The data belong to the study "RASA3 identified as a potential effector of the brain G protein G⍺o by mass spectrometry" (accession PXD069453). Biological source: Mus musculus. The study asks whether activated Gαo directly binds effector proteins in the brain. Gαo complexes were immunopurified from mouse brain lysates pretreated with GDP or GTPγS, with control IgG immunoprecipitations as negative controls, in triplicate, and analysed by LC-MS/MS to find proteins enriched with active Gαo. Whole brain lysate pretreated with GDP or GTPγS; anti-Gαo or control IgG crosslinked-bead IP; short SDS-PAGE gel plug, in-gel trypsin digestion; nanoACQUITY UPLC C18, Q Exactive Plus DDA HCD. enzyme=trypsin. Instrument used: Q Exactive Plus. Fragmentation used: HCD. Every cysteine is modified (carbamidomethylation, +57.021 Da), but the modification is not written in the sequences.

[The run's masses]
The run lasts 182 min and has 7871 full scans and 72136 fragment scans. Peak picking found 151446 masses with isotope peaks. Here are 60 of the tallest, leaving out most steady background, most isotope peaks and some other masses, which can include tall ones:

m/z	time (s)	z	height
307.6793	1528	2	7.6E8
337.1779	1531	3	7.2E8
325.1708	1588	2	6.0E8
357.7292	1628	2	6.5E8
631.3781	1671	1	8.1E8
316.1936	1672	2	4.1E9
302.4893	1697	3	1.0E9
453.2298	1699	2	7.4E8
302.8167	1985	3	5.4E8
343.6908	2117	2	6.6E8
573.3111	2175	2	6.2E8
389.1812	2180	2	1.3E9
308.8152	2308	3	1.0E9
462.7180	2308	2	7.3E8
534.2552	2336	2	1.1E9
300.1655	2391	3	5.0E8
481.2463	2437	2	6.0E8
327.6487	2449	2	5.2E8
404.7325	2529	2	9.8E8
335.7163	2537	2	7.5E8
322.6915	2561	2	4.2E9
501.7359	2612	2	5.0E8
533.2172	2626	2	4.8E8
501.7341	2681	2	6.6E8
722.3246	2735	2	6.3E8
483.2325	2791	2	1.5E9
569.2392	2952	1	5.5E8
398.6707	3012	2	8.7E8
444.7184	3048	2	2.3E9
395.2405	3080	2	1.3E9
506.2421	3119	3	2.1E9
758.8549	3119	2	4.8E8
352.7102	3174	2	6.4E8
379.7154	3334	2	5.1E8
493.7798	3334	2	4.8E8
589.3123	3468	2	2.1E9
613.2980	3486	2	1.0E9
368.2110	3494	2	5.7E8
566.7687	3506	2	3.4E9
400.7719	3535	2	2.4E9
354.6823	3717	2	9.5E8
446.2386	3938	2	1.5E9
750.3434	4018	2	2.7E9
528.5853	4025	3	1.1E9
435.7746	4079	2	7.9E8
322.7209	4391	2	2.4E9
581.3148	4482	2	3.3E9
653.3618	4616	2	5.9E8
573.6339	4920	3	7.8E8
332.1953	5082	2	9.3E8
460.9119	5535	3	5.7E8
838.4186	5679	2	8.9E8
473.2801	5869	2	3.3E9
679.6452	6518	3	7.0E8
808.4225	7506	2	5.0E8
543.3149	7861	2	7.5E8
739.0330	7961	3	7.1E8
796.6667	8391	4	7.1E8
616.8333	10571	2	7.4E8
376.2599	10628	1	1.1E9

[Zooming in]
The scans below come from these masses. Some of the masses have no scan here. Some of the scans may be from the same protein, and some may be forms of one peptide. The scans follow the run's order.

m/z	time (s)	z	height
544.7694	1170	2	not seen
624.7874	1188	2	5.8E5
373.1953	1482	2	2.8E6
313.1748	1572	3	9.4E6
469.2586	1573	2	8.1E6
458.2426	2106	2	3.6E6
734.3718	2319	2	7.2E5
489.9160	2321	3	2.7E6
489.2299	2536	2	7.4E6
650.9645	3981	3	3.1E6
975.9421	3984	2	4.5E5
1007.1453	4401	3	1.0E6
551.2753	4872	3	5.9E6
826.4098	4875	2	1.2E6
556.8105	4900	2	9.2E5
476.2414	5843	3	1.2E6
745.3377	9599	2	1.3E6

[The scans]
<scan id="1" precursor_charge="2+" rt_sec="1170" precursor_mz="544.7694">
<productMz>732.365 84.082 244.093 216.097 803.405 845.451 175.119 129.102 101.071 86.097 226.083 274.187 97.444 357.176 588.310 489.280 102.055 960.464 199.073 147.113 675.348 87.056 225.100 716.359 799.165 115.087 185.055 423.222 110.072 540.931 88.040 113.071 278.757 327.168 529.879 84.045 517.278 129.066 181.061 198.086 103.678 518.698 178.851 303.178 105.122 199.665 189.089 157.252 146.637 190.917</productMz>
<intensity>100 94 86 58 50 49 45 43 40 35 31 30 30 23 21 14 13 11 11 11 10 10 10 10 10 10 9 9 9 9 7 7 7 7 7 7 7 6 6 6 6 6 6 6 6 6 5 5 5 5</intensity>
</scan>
Annotation:
147.113,y1+
489.280,y4+
675.348,y6+
732.365,y7+
845.451,y8+
423.222,y8++
244.093,b2+
357.176,b3+
129.102,y1-H2O+
226.083,b2-H2O+
87.056,a1+
216.097,a2+
84.045,Imm-E-H2O
84.082,Imm-K-NH3
86.097,Imm-L/I
102.055,Imm-E
Best match: NEIGGEGERK
How sure: secure
Source protein: Signal-induced proliferation-associated 1-like protein 1 (Sipa1l1, Q8C0T5)

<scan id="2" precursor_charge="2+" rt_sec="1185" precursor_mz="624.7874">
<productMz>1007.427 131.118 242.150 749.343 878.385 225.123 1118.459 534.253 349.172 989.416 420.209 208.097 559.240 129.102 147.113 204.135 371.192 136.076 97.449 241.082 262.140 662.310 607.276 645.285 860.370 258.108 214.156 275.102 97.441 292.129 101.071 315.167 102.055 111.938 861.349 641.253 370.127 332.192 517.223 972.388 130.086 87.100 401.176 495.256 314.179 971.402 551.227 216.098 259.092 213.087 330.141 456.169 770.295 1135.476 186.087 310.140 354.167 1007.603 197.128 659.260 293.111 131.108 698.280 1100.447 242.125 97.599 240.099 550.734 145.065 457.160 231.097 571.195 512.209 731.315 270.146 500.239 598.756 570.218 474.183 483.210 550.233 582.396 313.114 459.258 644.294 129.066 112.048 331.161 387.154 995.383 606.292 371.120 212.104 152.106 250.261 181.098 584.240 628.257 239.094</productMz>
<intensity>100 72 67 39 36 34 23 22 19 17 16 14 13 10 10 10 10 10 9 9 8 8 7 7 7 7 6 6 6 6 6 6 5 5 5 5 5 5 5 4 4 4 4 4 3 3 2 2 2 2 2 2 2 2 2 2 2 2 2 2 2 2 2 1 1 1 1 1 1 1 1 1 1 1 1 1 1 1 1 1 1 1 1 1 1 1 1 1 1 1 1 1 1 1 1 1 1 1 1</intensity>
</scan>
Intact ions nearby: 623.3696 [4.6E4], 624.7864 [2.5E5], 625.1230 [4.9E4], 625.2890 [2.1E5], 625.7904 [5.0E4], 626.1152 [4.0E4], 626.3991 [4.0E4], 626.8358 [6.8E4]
Annotation:
147.113,y1+
262.140,y2+
349.172,y3+
420.209,y4+
534.253,y5+
662.310,y6+
749.343,y7+
878.385,y8+
1007.427,y9+
1135.476,y10+
242.150,b2+
371.192,b3+
500.239,b4+
129.102,y1-H2O+
130.086,y1-NH3+
331.161,y3-H2O+
517.223,y5-NH3+
644.294,y6-H2O+
645.285,y6-NH3+
860.370,y8-H2O+
989.416,y9-H2O+
1118.459,y10-NH3+
559.240,y10-H2O++
225.123,b2-NH3+
354.167,b3-NH3+
483.210,b4-NH3+
214.156,a2+
186.087,internal-NA
216.098,internal-SQ
231.097,internal-EE-CO
240.099,internal-QE-H2O
241.082,internal-EE-H2O
258.108,internal-QE
259.092,internal-EE
330.141,internal-SQN
387.154,internal-QEE
401.176,internal-SQNA
474.183,internal-QEES
101.071,Imm-Q
102.055,Imm-E
Best match: LQEESQNASDK
How sure: secure
Source protein: Signal-induced proliferation-associated 1-like protein 1 (Sipa1l1, Q8C0T5)

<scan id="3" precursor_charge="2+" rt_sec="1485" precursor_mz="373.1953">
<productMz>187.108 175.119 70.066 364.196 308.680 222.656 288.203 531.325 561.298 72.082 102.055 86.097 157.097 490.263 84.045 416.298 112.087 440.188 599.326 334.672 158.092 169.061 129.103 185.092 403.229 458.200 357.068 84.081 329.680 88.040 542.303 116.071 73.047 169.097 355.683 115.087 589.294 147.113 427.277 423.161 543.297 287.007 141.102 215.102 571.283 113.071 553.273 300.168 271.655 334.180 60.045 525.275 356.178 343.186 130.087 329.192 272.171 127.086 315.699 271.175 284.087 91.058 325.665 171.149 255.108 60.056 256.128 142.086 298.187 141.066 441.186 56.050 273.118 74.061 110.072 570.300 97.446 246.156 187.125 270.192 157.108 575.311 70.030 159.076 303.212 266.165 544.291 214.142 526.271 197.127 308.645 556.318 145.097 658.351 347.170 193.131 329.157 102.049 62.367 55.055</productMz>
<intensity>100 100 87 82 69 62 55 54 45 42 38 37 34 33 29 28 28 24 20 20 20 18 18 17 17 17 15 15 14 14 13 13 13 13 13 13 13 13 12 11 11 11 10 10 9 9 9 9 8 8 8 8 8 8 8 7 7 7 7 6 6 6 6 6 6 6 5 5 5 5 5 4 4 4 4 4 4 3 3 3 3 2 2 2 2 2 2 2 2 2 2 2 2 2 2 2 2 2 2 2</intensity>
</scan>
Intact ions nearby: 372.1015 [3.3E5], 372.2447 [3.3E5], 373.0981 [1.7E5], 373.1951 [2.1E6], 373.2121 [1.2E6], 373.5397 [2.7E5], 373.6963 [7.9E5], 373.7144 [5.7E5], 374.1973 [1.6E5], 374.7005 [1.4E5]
Annotation:
175.119,y1+
403.229,y3+
490.263,y4+
561.298,y5+
658.351,y6+
329.680,y6++
185.092,b2+
256.128,b3+
157.108,y1-H2O+
158.092,y1-NH3+
273.118,y2-NH3+
60.045,a1+
157.097,a2+
70.066,Imm-P
86.097,Imm-L/I
88.040,Imm-D
112.087,Imm-R-NH3
Best match: SPASIDR
How sure: probable
Source protein: Signal-induced proliferation-associated 1-like protein 1 (Sipa1l1, Q8C0T5)

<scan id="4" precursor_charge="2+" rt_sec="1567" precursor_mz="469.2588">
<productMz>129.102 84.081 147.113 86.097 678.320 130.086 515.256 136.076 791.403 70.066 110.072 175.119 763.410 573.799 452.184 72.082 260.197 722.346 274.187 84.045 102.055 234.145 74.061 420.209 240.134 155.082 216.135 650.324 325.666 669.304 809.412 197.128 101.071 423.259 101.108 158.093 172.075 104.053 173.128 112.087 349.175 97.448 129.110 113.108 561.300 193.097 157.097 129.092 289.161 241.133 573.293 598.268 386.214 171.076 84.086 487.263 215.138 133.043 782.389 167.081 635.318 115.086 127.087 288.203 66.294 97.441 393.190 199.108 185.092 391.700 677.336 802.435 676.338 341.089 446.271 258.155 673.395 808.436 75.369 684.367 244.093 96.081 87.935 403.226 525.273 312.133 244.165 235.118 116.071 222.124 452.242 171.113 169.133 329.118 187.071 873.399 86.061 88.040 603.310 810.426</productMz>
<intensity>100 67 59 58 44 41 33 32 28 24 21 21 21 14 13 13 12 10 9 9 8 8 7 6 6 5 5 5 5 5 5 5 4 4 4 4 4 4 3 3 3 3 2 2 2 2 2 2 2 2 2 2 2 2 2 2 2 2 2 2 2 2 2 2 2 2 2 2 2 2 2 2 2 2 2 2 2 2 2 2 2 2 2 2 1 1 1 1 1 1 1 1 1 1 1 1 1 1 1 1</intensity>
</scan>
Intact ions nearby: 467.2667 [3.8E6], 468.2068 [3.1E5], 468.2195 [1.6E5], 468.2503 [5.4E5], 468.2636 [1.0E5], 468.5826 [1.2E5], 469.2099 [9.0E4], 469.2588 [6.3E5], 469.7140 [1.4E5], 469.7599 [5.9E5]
Annotation:
147.113,y1+
260.197,y2+
423.259,y3+
258.155,b2+
386.214,b3+
515.256,b4+
678.320,b5+
791.403,b6+
129.102,y1-H2O+
130.086,y1-NH3+
74.061,a1+
487.263,a4+
650.324,a5+
763.410,a6+
84.045,Imm-E-H2O
84.081,Imm-K-NH3
86.097,Imm-L/I
101.071,Imm-Q
101.108,Imm-K
102.055,Imm-E
112.087,Imm-R-NH3
136.076,Imm-Y
Best match: TRQEYLK
How sure: probable
Source protein: Signal-induced proliferation-associated 1-like protein 1 (Sipa1l1, Q8C0T5) (or a close relative)

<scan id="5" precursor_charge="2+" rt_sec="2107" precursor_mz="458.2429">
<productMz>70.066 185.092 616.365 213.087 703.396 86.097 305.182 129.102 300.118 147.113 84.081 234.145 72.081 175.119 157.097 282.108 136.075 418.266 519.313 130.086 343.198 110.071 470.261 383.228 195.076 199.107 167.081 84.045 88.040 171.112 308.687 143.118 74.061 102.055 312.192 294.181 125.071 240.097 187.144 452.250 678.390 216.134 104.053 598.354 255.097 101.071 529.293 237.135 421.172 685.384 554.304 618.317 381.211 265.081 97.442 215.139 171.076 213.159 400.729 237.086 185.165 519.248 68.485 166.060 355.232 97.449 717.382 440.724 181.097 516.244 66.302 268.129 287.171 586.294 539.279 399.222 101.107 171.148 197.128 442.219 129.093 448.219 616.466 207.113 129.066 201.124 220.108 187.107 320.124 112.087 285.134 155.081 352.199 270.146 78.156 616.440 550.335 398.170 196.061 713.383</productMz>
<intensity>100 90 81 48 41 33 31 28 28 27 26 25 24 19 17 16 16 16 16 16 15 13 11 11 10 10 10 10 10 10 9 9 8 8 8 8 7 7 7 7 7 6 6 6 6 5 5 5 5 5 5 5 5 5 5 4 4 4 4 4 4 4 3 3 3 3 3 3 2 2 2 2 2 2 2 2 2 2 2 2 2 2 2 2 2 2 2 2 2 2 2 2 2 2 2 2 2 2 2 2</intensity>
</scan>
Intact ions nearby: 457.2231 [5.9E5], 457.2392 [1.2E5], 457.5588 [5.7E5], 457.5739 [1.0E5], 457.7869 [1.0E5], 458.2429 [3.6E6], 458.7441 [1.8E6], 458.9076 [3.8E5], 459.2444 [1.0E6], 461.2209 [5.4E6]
Annotation:
147.113,y1+
234.145,y2+
305.182,y3+
418.266,y4+
519.313,y5+
616.365,y6+
308.687,y6++
703.396,y7+
352.199,y7++
400.729,y8++
213.087,b2+
300.118,b3+
129.102,y1-H2O+
130.086,y1-NH3+
216.134,y2-H2O+
287.171,y3-H2O+
201.124,y4-NH3++
598.354,y6-H2O+
685.384,y7-H2O+
343.198,y7-H2O++
195.076,b2-H2O+
282.108,b3-H2O+
88.040,a1+
185.092,a2+
171.112,internal-PT-CO
181.097,internal-PT-H2O
187.144,internal-TL-CO
197.128,internal-TL-H2O
199.107,internal-PT
215.139,internal-TL
294.181,internal-PTL-H2O
312.192,internal-PTL
383.228,internal-PTLA
399.222,internal-SPTL
470.261,internal-PTLAS
70.066,Imm-P
74.061,Imm-T
84.081,Imm-K-NH3
86.097,Imm-L/I
101.107,Imm-K
Best match: DPSPTLASK
How sure: secure
Source protein: Signal-induced proliferation-associated 1-like protein 1 (Sipa1l1, Q8C0T5)

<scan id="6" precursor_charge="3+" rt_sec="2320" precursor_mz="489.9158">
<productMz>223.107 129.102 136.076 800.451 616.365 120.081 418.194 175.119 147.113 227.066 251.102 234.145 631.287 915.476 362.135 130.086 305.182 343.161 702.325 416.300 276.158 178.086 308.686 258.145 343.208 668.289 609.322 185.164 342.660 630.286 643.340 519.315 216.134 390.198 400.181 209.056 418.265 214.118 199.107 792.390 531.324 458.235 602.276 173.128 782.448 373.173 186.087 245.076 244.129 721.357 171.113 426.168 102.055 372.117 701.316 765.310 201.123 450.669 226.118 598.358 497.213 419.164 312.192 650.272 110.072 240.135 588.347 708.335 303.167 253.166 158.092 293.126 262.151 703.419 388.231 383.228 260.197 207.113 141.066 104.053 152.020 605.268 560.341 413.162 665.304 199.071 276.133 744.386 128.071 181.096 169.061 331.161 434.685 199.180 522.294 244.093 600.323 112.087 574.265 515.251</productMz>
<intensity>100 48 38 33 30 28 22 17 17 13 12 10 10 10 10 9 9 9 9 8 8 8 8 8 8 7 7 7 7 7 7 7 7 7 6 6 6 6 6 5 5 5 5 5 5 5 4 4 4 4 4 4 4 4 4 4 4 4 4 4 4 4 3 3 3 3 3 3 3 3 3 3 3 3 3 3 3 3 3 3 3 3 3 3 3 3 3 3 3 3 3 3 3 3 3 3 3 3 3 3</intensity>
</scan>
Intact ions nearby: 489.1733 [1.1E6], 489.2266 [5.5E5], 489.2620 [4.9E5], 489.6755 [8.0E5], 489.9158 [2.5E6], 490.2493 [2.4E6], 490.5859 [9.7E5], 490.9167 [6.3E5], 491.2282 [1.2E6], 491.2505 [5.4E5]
Against scan 5, this peptide measures about 552.25 Da heavier. Recurring here: scan 5's y1+, y2+, y3+, y4+, y5+, y6+ and y6++.
Annotation:
147.113,y1+
234.145,y2+
305.182,y3+
418.265,y4+
519.315,y5+
616.365,y6+
308.686,y6++
800.451,y8+
915.476,y9+
522.294,y10++
609.322,y12++
251.102,b2+
668.289,b6+
129.102,y1-H2O+
130.086,y1-NH3+
216.134,y2-H2O+
201.123,y4-NH3++
598.358,y6-H2O+
782.448,y8-H2O+
650.272,b6-H2O+
223.107,a2+
171.113,internal-PT-CO
181.096,internal-PT-H2O
199.107,internal-PT
244.129,internal-KD
303.167,internal-SSK
312.192,internal-PTL
331.161,internal-SKD
383.228,internal-PTLA
418.194,internal-SSKD
136.076,Imm-Y
Best match: SYSSKDPSPTLASK
How sure: secure
Source protein: Signal-induced proliferation-associated 1-like protein 1 (Sipa1l1, Q8C0T5)

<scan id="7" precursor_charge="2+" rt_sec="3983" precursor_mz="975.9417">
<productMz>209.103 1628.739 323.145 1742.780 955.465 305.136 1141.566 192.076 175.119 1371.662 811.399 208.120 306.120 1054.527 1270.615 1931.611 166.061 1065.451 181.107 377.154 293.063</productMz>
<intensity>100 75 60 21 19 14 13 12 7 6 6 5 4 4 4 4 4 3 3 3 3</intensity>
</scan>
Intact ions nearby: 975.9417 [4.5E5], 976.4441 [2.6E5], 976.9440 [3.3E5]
Annotation:
175.119,y1+
955.465,y8+
1054.527,y9+
1141.566,y10+
1270.615,y11+
1371.662,y12+
1628.739,y14+
1742.780,y15+
209.103,b2+
323.145,b3+
305.136,b3-H2O+
306.120,b3-NH3+
181.107,a2+
Best match: AHNPCTESVCYSVAVTR
How sure: secure
Source protein: Signal-induced proliferation-associated 1-like protein 1 (Sipa1l1, Q8C0T5)

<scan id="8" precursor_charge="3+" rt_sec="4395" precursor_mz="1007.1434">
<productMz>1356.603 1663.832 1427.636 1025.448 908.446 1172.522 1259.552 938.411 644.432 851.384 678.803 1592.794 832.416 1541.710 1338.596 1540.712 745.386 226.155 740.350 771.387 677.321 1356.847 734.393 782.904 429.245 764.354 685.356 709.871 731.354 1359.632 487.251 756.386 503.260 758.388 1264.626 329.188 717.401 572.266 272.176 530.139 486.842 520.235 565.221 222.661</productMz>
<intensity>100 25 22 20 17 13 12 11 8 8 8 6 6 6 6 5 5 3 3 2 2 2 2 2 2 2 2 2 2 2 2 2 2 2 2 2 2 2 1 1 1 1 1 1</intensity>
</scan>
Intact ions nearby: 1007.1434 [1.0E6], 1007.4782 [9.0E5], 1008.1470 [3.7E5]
Annotation:
272.176,y2+
329.188,y3+
503.260,y5+
677.321,y7+
764.354,y8+
851.384,y9+
938.411,y10+
1025.448,y11+
1172.522,y12+
1259.552,y13+
1356.603,y14+
678.803,y14++
1427.636,y15+
1540.712,y16+
771.387,b7+
908.446,b8+
1264.626,b12+
740.350,b14++
1592.794,b15+
1663.832,b16+
832.416,b16++
1338.596,y14-H2O+
731.354,b14-H2O++
226.155,internal-PK
572.266,internal-PTASSQ
1541.710,y16+ M+1
Best match: SSPKEELHPTASSQLAPSFSSSSSSSSGPR
How sure: secure
Source protein: Signal-induced proliferation-associated 1-like protein 1 (Sipa1l1, Q8C0T5)

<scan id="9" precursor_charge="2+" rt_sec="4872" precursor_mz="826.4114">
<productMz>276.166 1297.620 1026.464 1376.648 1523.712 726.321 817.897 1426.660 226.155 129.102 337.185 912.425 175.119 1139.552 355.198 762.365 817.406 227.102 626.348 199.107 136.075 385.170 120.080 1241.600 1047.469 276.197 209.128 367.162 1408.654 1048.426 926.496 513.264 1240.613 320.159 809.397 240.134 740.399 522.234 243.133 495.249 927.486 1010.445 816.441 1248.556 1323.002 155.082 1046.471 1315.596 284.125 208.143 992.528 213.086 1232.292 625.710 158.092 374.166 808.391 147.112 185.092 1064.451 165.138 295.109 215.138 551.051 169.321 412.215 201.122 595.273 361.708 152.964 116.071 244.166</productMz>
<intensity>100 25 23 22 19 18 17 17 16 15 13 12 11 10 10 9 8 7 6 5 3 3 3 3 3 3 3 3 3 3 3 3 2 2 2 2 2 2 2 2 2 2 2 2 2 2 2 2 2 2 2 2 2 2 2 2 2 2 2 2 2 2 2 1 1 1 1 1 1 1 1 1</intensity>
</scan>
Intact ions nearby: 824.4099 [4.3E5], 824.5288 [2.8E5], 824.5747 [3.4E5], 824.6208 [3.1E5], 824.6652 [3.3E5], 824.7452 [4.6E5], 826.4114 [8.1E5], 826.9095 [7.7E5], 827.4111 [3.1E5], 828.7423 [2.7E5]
Annotation:
175.119,y1+
276.166,y2+
522.234,y4+
726.321,y6+
912.425,y8+
1026.464,y9+
1139.552,y10+
1240.613,y11+
1297.620,y12+
1426.660,y13+
1523.712,y14+
762.365,y14++
226.155,b2+
355.198,b3+
412.215,b4+
513.264,b5+
626.348,b6+
740.399,b7+
926.496,b9+
1376.648,b13+
158.092,y1-NH3+
374.166,y3-NH3+
1408.654,y13-H2O+
208.143,b2-H2O+
209.128,b2-NH3+
337.185,b3-H2O+
495.249,b5-H2O+
817.406,precursor-H2O++
817.897,precursor-NH3++
199.107,internal-PE-CO
215.138,internal-TI
227.102,internal-PE
284.125,internal-PEG
385.170,internal-PEGT
120.080,Imm-F
Best match: KPEGTINSVGFMDTR
How sure: secure
Source protein: Signal-induced proliferation-associated 1-like protein 1 (Sipa1l1, Q8C0T5)

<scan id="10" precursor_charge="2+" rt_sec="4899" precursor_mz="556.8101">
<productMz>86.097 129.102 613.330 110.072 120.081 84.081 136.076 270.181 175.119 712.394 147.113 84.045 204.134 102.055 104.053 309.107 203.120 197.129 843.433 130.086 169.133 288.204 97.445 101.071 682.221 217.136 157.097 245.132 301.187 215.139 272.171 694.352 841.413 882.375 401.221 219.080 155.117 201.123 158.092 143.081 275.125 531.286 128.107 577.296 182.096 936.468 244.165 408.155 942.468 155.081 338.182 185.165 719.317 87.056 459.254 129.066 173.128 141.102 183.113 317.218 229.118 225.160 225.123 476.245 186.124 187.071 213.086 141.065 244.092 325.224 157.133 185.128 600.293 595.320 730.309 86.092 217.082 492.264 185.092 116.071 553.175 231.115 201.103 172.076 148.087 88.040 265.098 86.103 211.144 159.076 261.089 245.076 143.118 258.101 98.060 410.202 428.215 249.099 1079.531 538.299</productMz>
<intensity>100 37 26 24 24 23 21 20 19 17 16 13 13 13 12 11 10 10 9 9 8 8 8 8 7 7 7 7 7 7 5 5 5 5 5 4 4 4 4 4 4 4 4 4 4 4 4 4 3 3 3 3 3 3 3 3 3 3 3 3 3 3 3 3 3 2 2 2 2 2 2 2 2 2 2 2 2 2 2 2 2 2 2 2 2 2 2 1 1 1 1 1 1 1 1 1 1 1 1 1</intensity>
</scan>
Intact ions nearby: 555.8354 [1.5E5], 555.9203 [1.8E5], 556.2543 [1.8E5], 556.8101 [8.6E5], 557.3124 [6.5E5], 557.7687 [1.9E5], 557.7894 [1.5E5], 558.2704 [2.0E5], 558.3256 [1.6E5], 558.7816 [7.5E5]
Annotation:
147.113,y1+
204.134,y2+
459.254,y5+
613.330,y7+
712.394,y8+
843.433,y9+
157.097,b2+
270.181,b3+
401.221,b4+
130.086,y1-NH3+
186.124,y2-H2O+
538.299,y6-H2O+
595.320,y7-H2O+
129.102,a2+
141.065,internal-GT-H2O
155.081,internal-GP
159.076,internal-GT
203.120,internal-MV-CO
217.136,internal-LM-CO
231.115,internal-MV
245.132,internal-LM
410.202,internal-PPGTG
84.081,Imm-K-NH3
86.097,Imm-L/I
104.053,Imm-M
Best match: GVLMVGPPGTGK
How sure: secure
Source protein: Katanin p60 ATPase-containing subunit A-like 1 (Katnal1, Q8K0T4) (or a close relative)

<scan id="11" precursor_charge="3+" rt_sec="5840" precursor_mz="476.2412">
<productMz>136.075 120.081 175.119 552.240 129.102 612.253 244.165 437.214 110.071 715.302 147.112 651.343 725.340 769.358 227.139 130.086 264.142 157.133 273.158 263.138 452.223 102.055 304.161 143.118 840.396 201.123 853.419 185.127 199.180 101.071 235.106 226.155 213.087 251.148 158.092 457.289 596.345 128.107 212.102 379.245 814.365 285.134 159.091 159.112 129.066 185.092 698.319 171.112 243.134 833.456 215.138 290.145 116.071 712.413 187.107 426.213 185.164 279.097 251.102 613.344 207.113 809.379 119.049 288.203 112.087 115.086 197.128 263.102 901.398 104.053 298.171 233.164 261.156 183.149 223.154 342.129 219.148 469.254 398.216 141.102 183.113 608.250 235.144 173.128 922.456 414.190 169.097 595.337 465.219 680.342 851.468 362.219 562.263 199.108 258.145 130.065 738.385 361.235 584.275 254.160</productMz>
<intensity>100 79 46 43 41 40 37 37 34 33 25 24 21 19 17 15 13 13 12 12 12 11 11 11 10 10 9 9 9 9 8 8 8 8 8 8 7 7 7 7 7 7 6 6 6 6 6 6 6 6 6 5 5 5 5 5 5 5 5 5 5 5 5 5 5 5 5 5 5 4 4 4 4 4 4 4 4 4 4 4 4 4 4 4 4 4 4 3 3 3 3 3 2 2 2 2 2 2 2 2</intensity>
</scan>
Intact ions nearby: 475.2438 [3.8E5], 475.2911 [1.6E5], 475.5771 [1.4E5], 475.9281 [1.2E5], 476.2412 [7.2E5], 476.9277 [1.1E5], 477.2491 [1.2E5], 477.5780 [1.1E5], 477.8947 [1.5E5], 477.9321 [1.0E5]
Annotation:
175.119,y1+
290.145,y2+
437.214,y3+
552.240,y4+
715.302,y5+
814.365,y6+
901.398,y7+
379.245,b3+
613.344,b5+
712.413,b6+
158.092,y1-NH3+
361.235,b3-H2O+
362.219,b3-NH3+
595.337,b5-H2O+
298.171,b5-H2O++
398.216,internal-LHF
110.071,Imm-H
112.087,Imm-R-NH3
120.081,Imm-F
136.075,Imm-Y
Best match: KLHFSVYDFDR
How sure: secure
Source protein: Synaptotagmin-3 (Syt3, O35681) (or a close relative)

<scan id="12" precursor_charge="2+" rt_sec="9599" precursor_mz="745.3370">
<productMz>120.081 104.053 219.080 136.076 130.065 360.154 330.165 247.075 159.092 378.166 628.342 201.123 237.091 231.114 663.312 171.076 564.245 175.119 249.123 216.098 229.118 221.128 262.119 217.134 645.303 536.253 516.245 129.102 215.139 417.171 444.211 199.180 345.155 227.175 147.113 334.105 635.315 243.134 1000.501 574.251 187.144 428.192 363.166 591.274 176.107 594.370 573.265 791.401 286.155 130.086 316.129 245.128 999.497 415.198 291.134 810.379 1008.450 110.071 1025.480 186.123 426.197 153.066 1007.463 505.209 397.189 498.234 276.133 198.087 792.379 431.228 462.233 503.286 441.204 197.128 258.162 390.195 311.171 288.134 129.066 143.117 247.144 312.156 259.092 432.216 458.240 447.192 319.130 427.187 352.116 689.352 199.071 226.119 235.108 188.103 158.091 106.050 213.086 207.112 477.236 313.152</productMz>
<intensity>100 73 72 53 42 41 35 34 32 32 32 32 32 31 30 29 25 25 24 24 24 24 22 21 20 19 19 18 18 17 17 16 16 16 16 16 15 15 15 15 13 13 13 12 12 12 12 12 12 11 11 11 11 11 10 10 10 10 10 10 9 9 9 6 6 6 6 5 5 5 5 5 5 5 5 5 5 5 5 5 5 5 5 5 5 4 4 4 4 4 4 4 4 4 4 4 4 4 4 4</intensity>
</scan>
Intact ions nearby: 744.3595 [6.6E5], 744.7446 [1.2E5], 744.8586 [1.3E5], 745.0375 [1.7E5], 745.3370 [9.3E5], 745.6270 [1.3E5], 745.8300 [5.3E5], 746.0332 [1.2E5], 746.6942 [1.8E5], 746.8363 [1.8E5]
Annotation:
106.050,y1+
237.091,y2+
352.116,y3+
249.123,b2+
378.166,b3+
564.245,b4+
663.312,b5+
810.379,b6+
1025.480,b8+
219.080,y2-H2O+
334.105,y3-H2O+
447.192,y4-H2O+
231.114,b2-H2O+
360.154,b3-H2O+
645.303,b5-H2O+
792.379,b6-H2O+
1007.463,b8-H2O+
1008.450,b8-NH3+
221.128,a2+
536.253,a4+
635.315,a5+
312.156,internal-TID-H2O
330.165,internal-TID
345.155,internal-FNT-H2O
363.166,internal-FNT
397.189,internal-EWV-H2O
415.198,internal-EWV
444.211,internal-NTID
462.233,internal-VFNT
516.245,internal-TEWV
104.053,Imm-M
120.081,Imm-F
159.092,Imm-W
Best match: FTEWVFNTIDMS
How sure: secure
Source protein: Signal-induced proliferation-associated 1-like protein 1 (Sipa1l1, Q8C0T5)

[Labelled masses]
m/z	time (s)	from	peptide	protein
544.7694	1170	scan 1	NEIGGEGERK	Sipa1l1
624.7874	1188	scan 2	LQEESQNASDK	Sipa1l1
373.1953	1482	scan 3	SPASIDR	Sipa1l1
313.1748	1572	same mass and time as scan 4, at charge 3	TRQEYLK	Sipa1l1 (or a close relative)
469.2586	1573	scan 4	TRQEYLK	Sipa1l1 (or a close relative)
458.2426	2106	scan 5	DPSPTLASK	Sipa1l1
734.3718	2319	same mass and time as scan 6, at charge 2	SYSSKDPSPTLASK	Sipa1l1
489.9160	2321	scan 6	SYSSKDPSPTLASK	Sipa1l1
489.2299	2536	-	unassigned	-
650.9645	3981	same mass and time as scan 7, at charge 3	AHNPCTESVCYSVAVTR	Sipa1l1
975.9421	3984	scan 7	AHNPCTESVCYSVAVTR	Sipa1l1
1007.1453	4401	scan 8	SSPKEELHPTASSQLAPSFSSSSSSSSGPR	Sipa1l1
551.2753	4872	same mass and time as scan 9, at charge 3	KPEGTINSVGFMDTR	Sipa1l1
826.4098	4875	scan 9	KPEGTINSVGFMDTR	Sipa1l1
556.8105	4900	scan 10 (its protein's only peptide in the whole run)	GVLMVGPPGTGK	Katnal1 (or a close relative) (rests on one peptide)
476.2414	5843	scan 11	KLHFSVYDFDR	Syt3 (or a close relative)
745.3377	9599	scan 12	FTEWVFNTIDMS	Sipa1l1

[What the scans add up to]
- Scans 1, 2, 3, 4, 5, 6, 7, 8, 9 and 12: 10 peptides of Signal-induced proliferation-associated 1-like protein 1 (Sipa1l1, Q8C0T5). These scans cover residues 419-428, 741-757, 808-814, 1181-1187, 1421-1450, 1468-1482, 1705-1718, 1757-1767 and 1771-1782 of its 1782 residues. 1 of the peptides could also come from a close relative.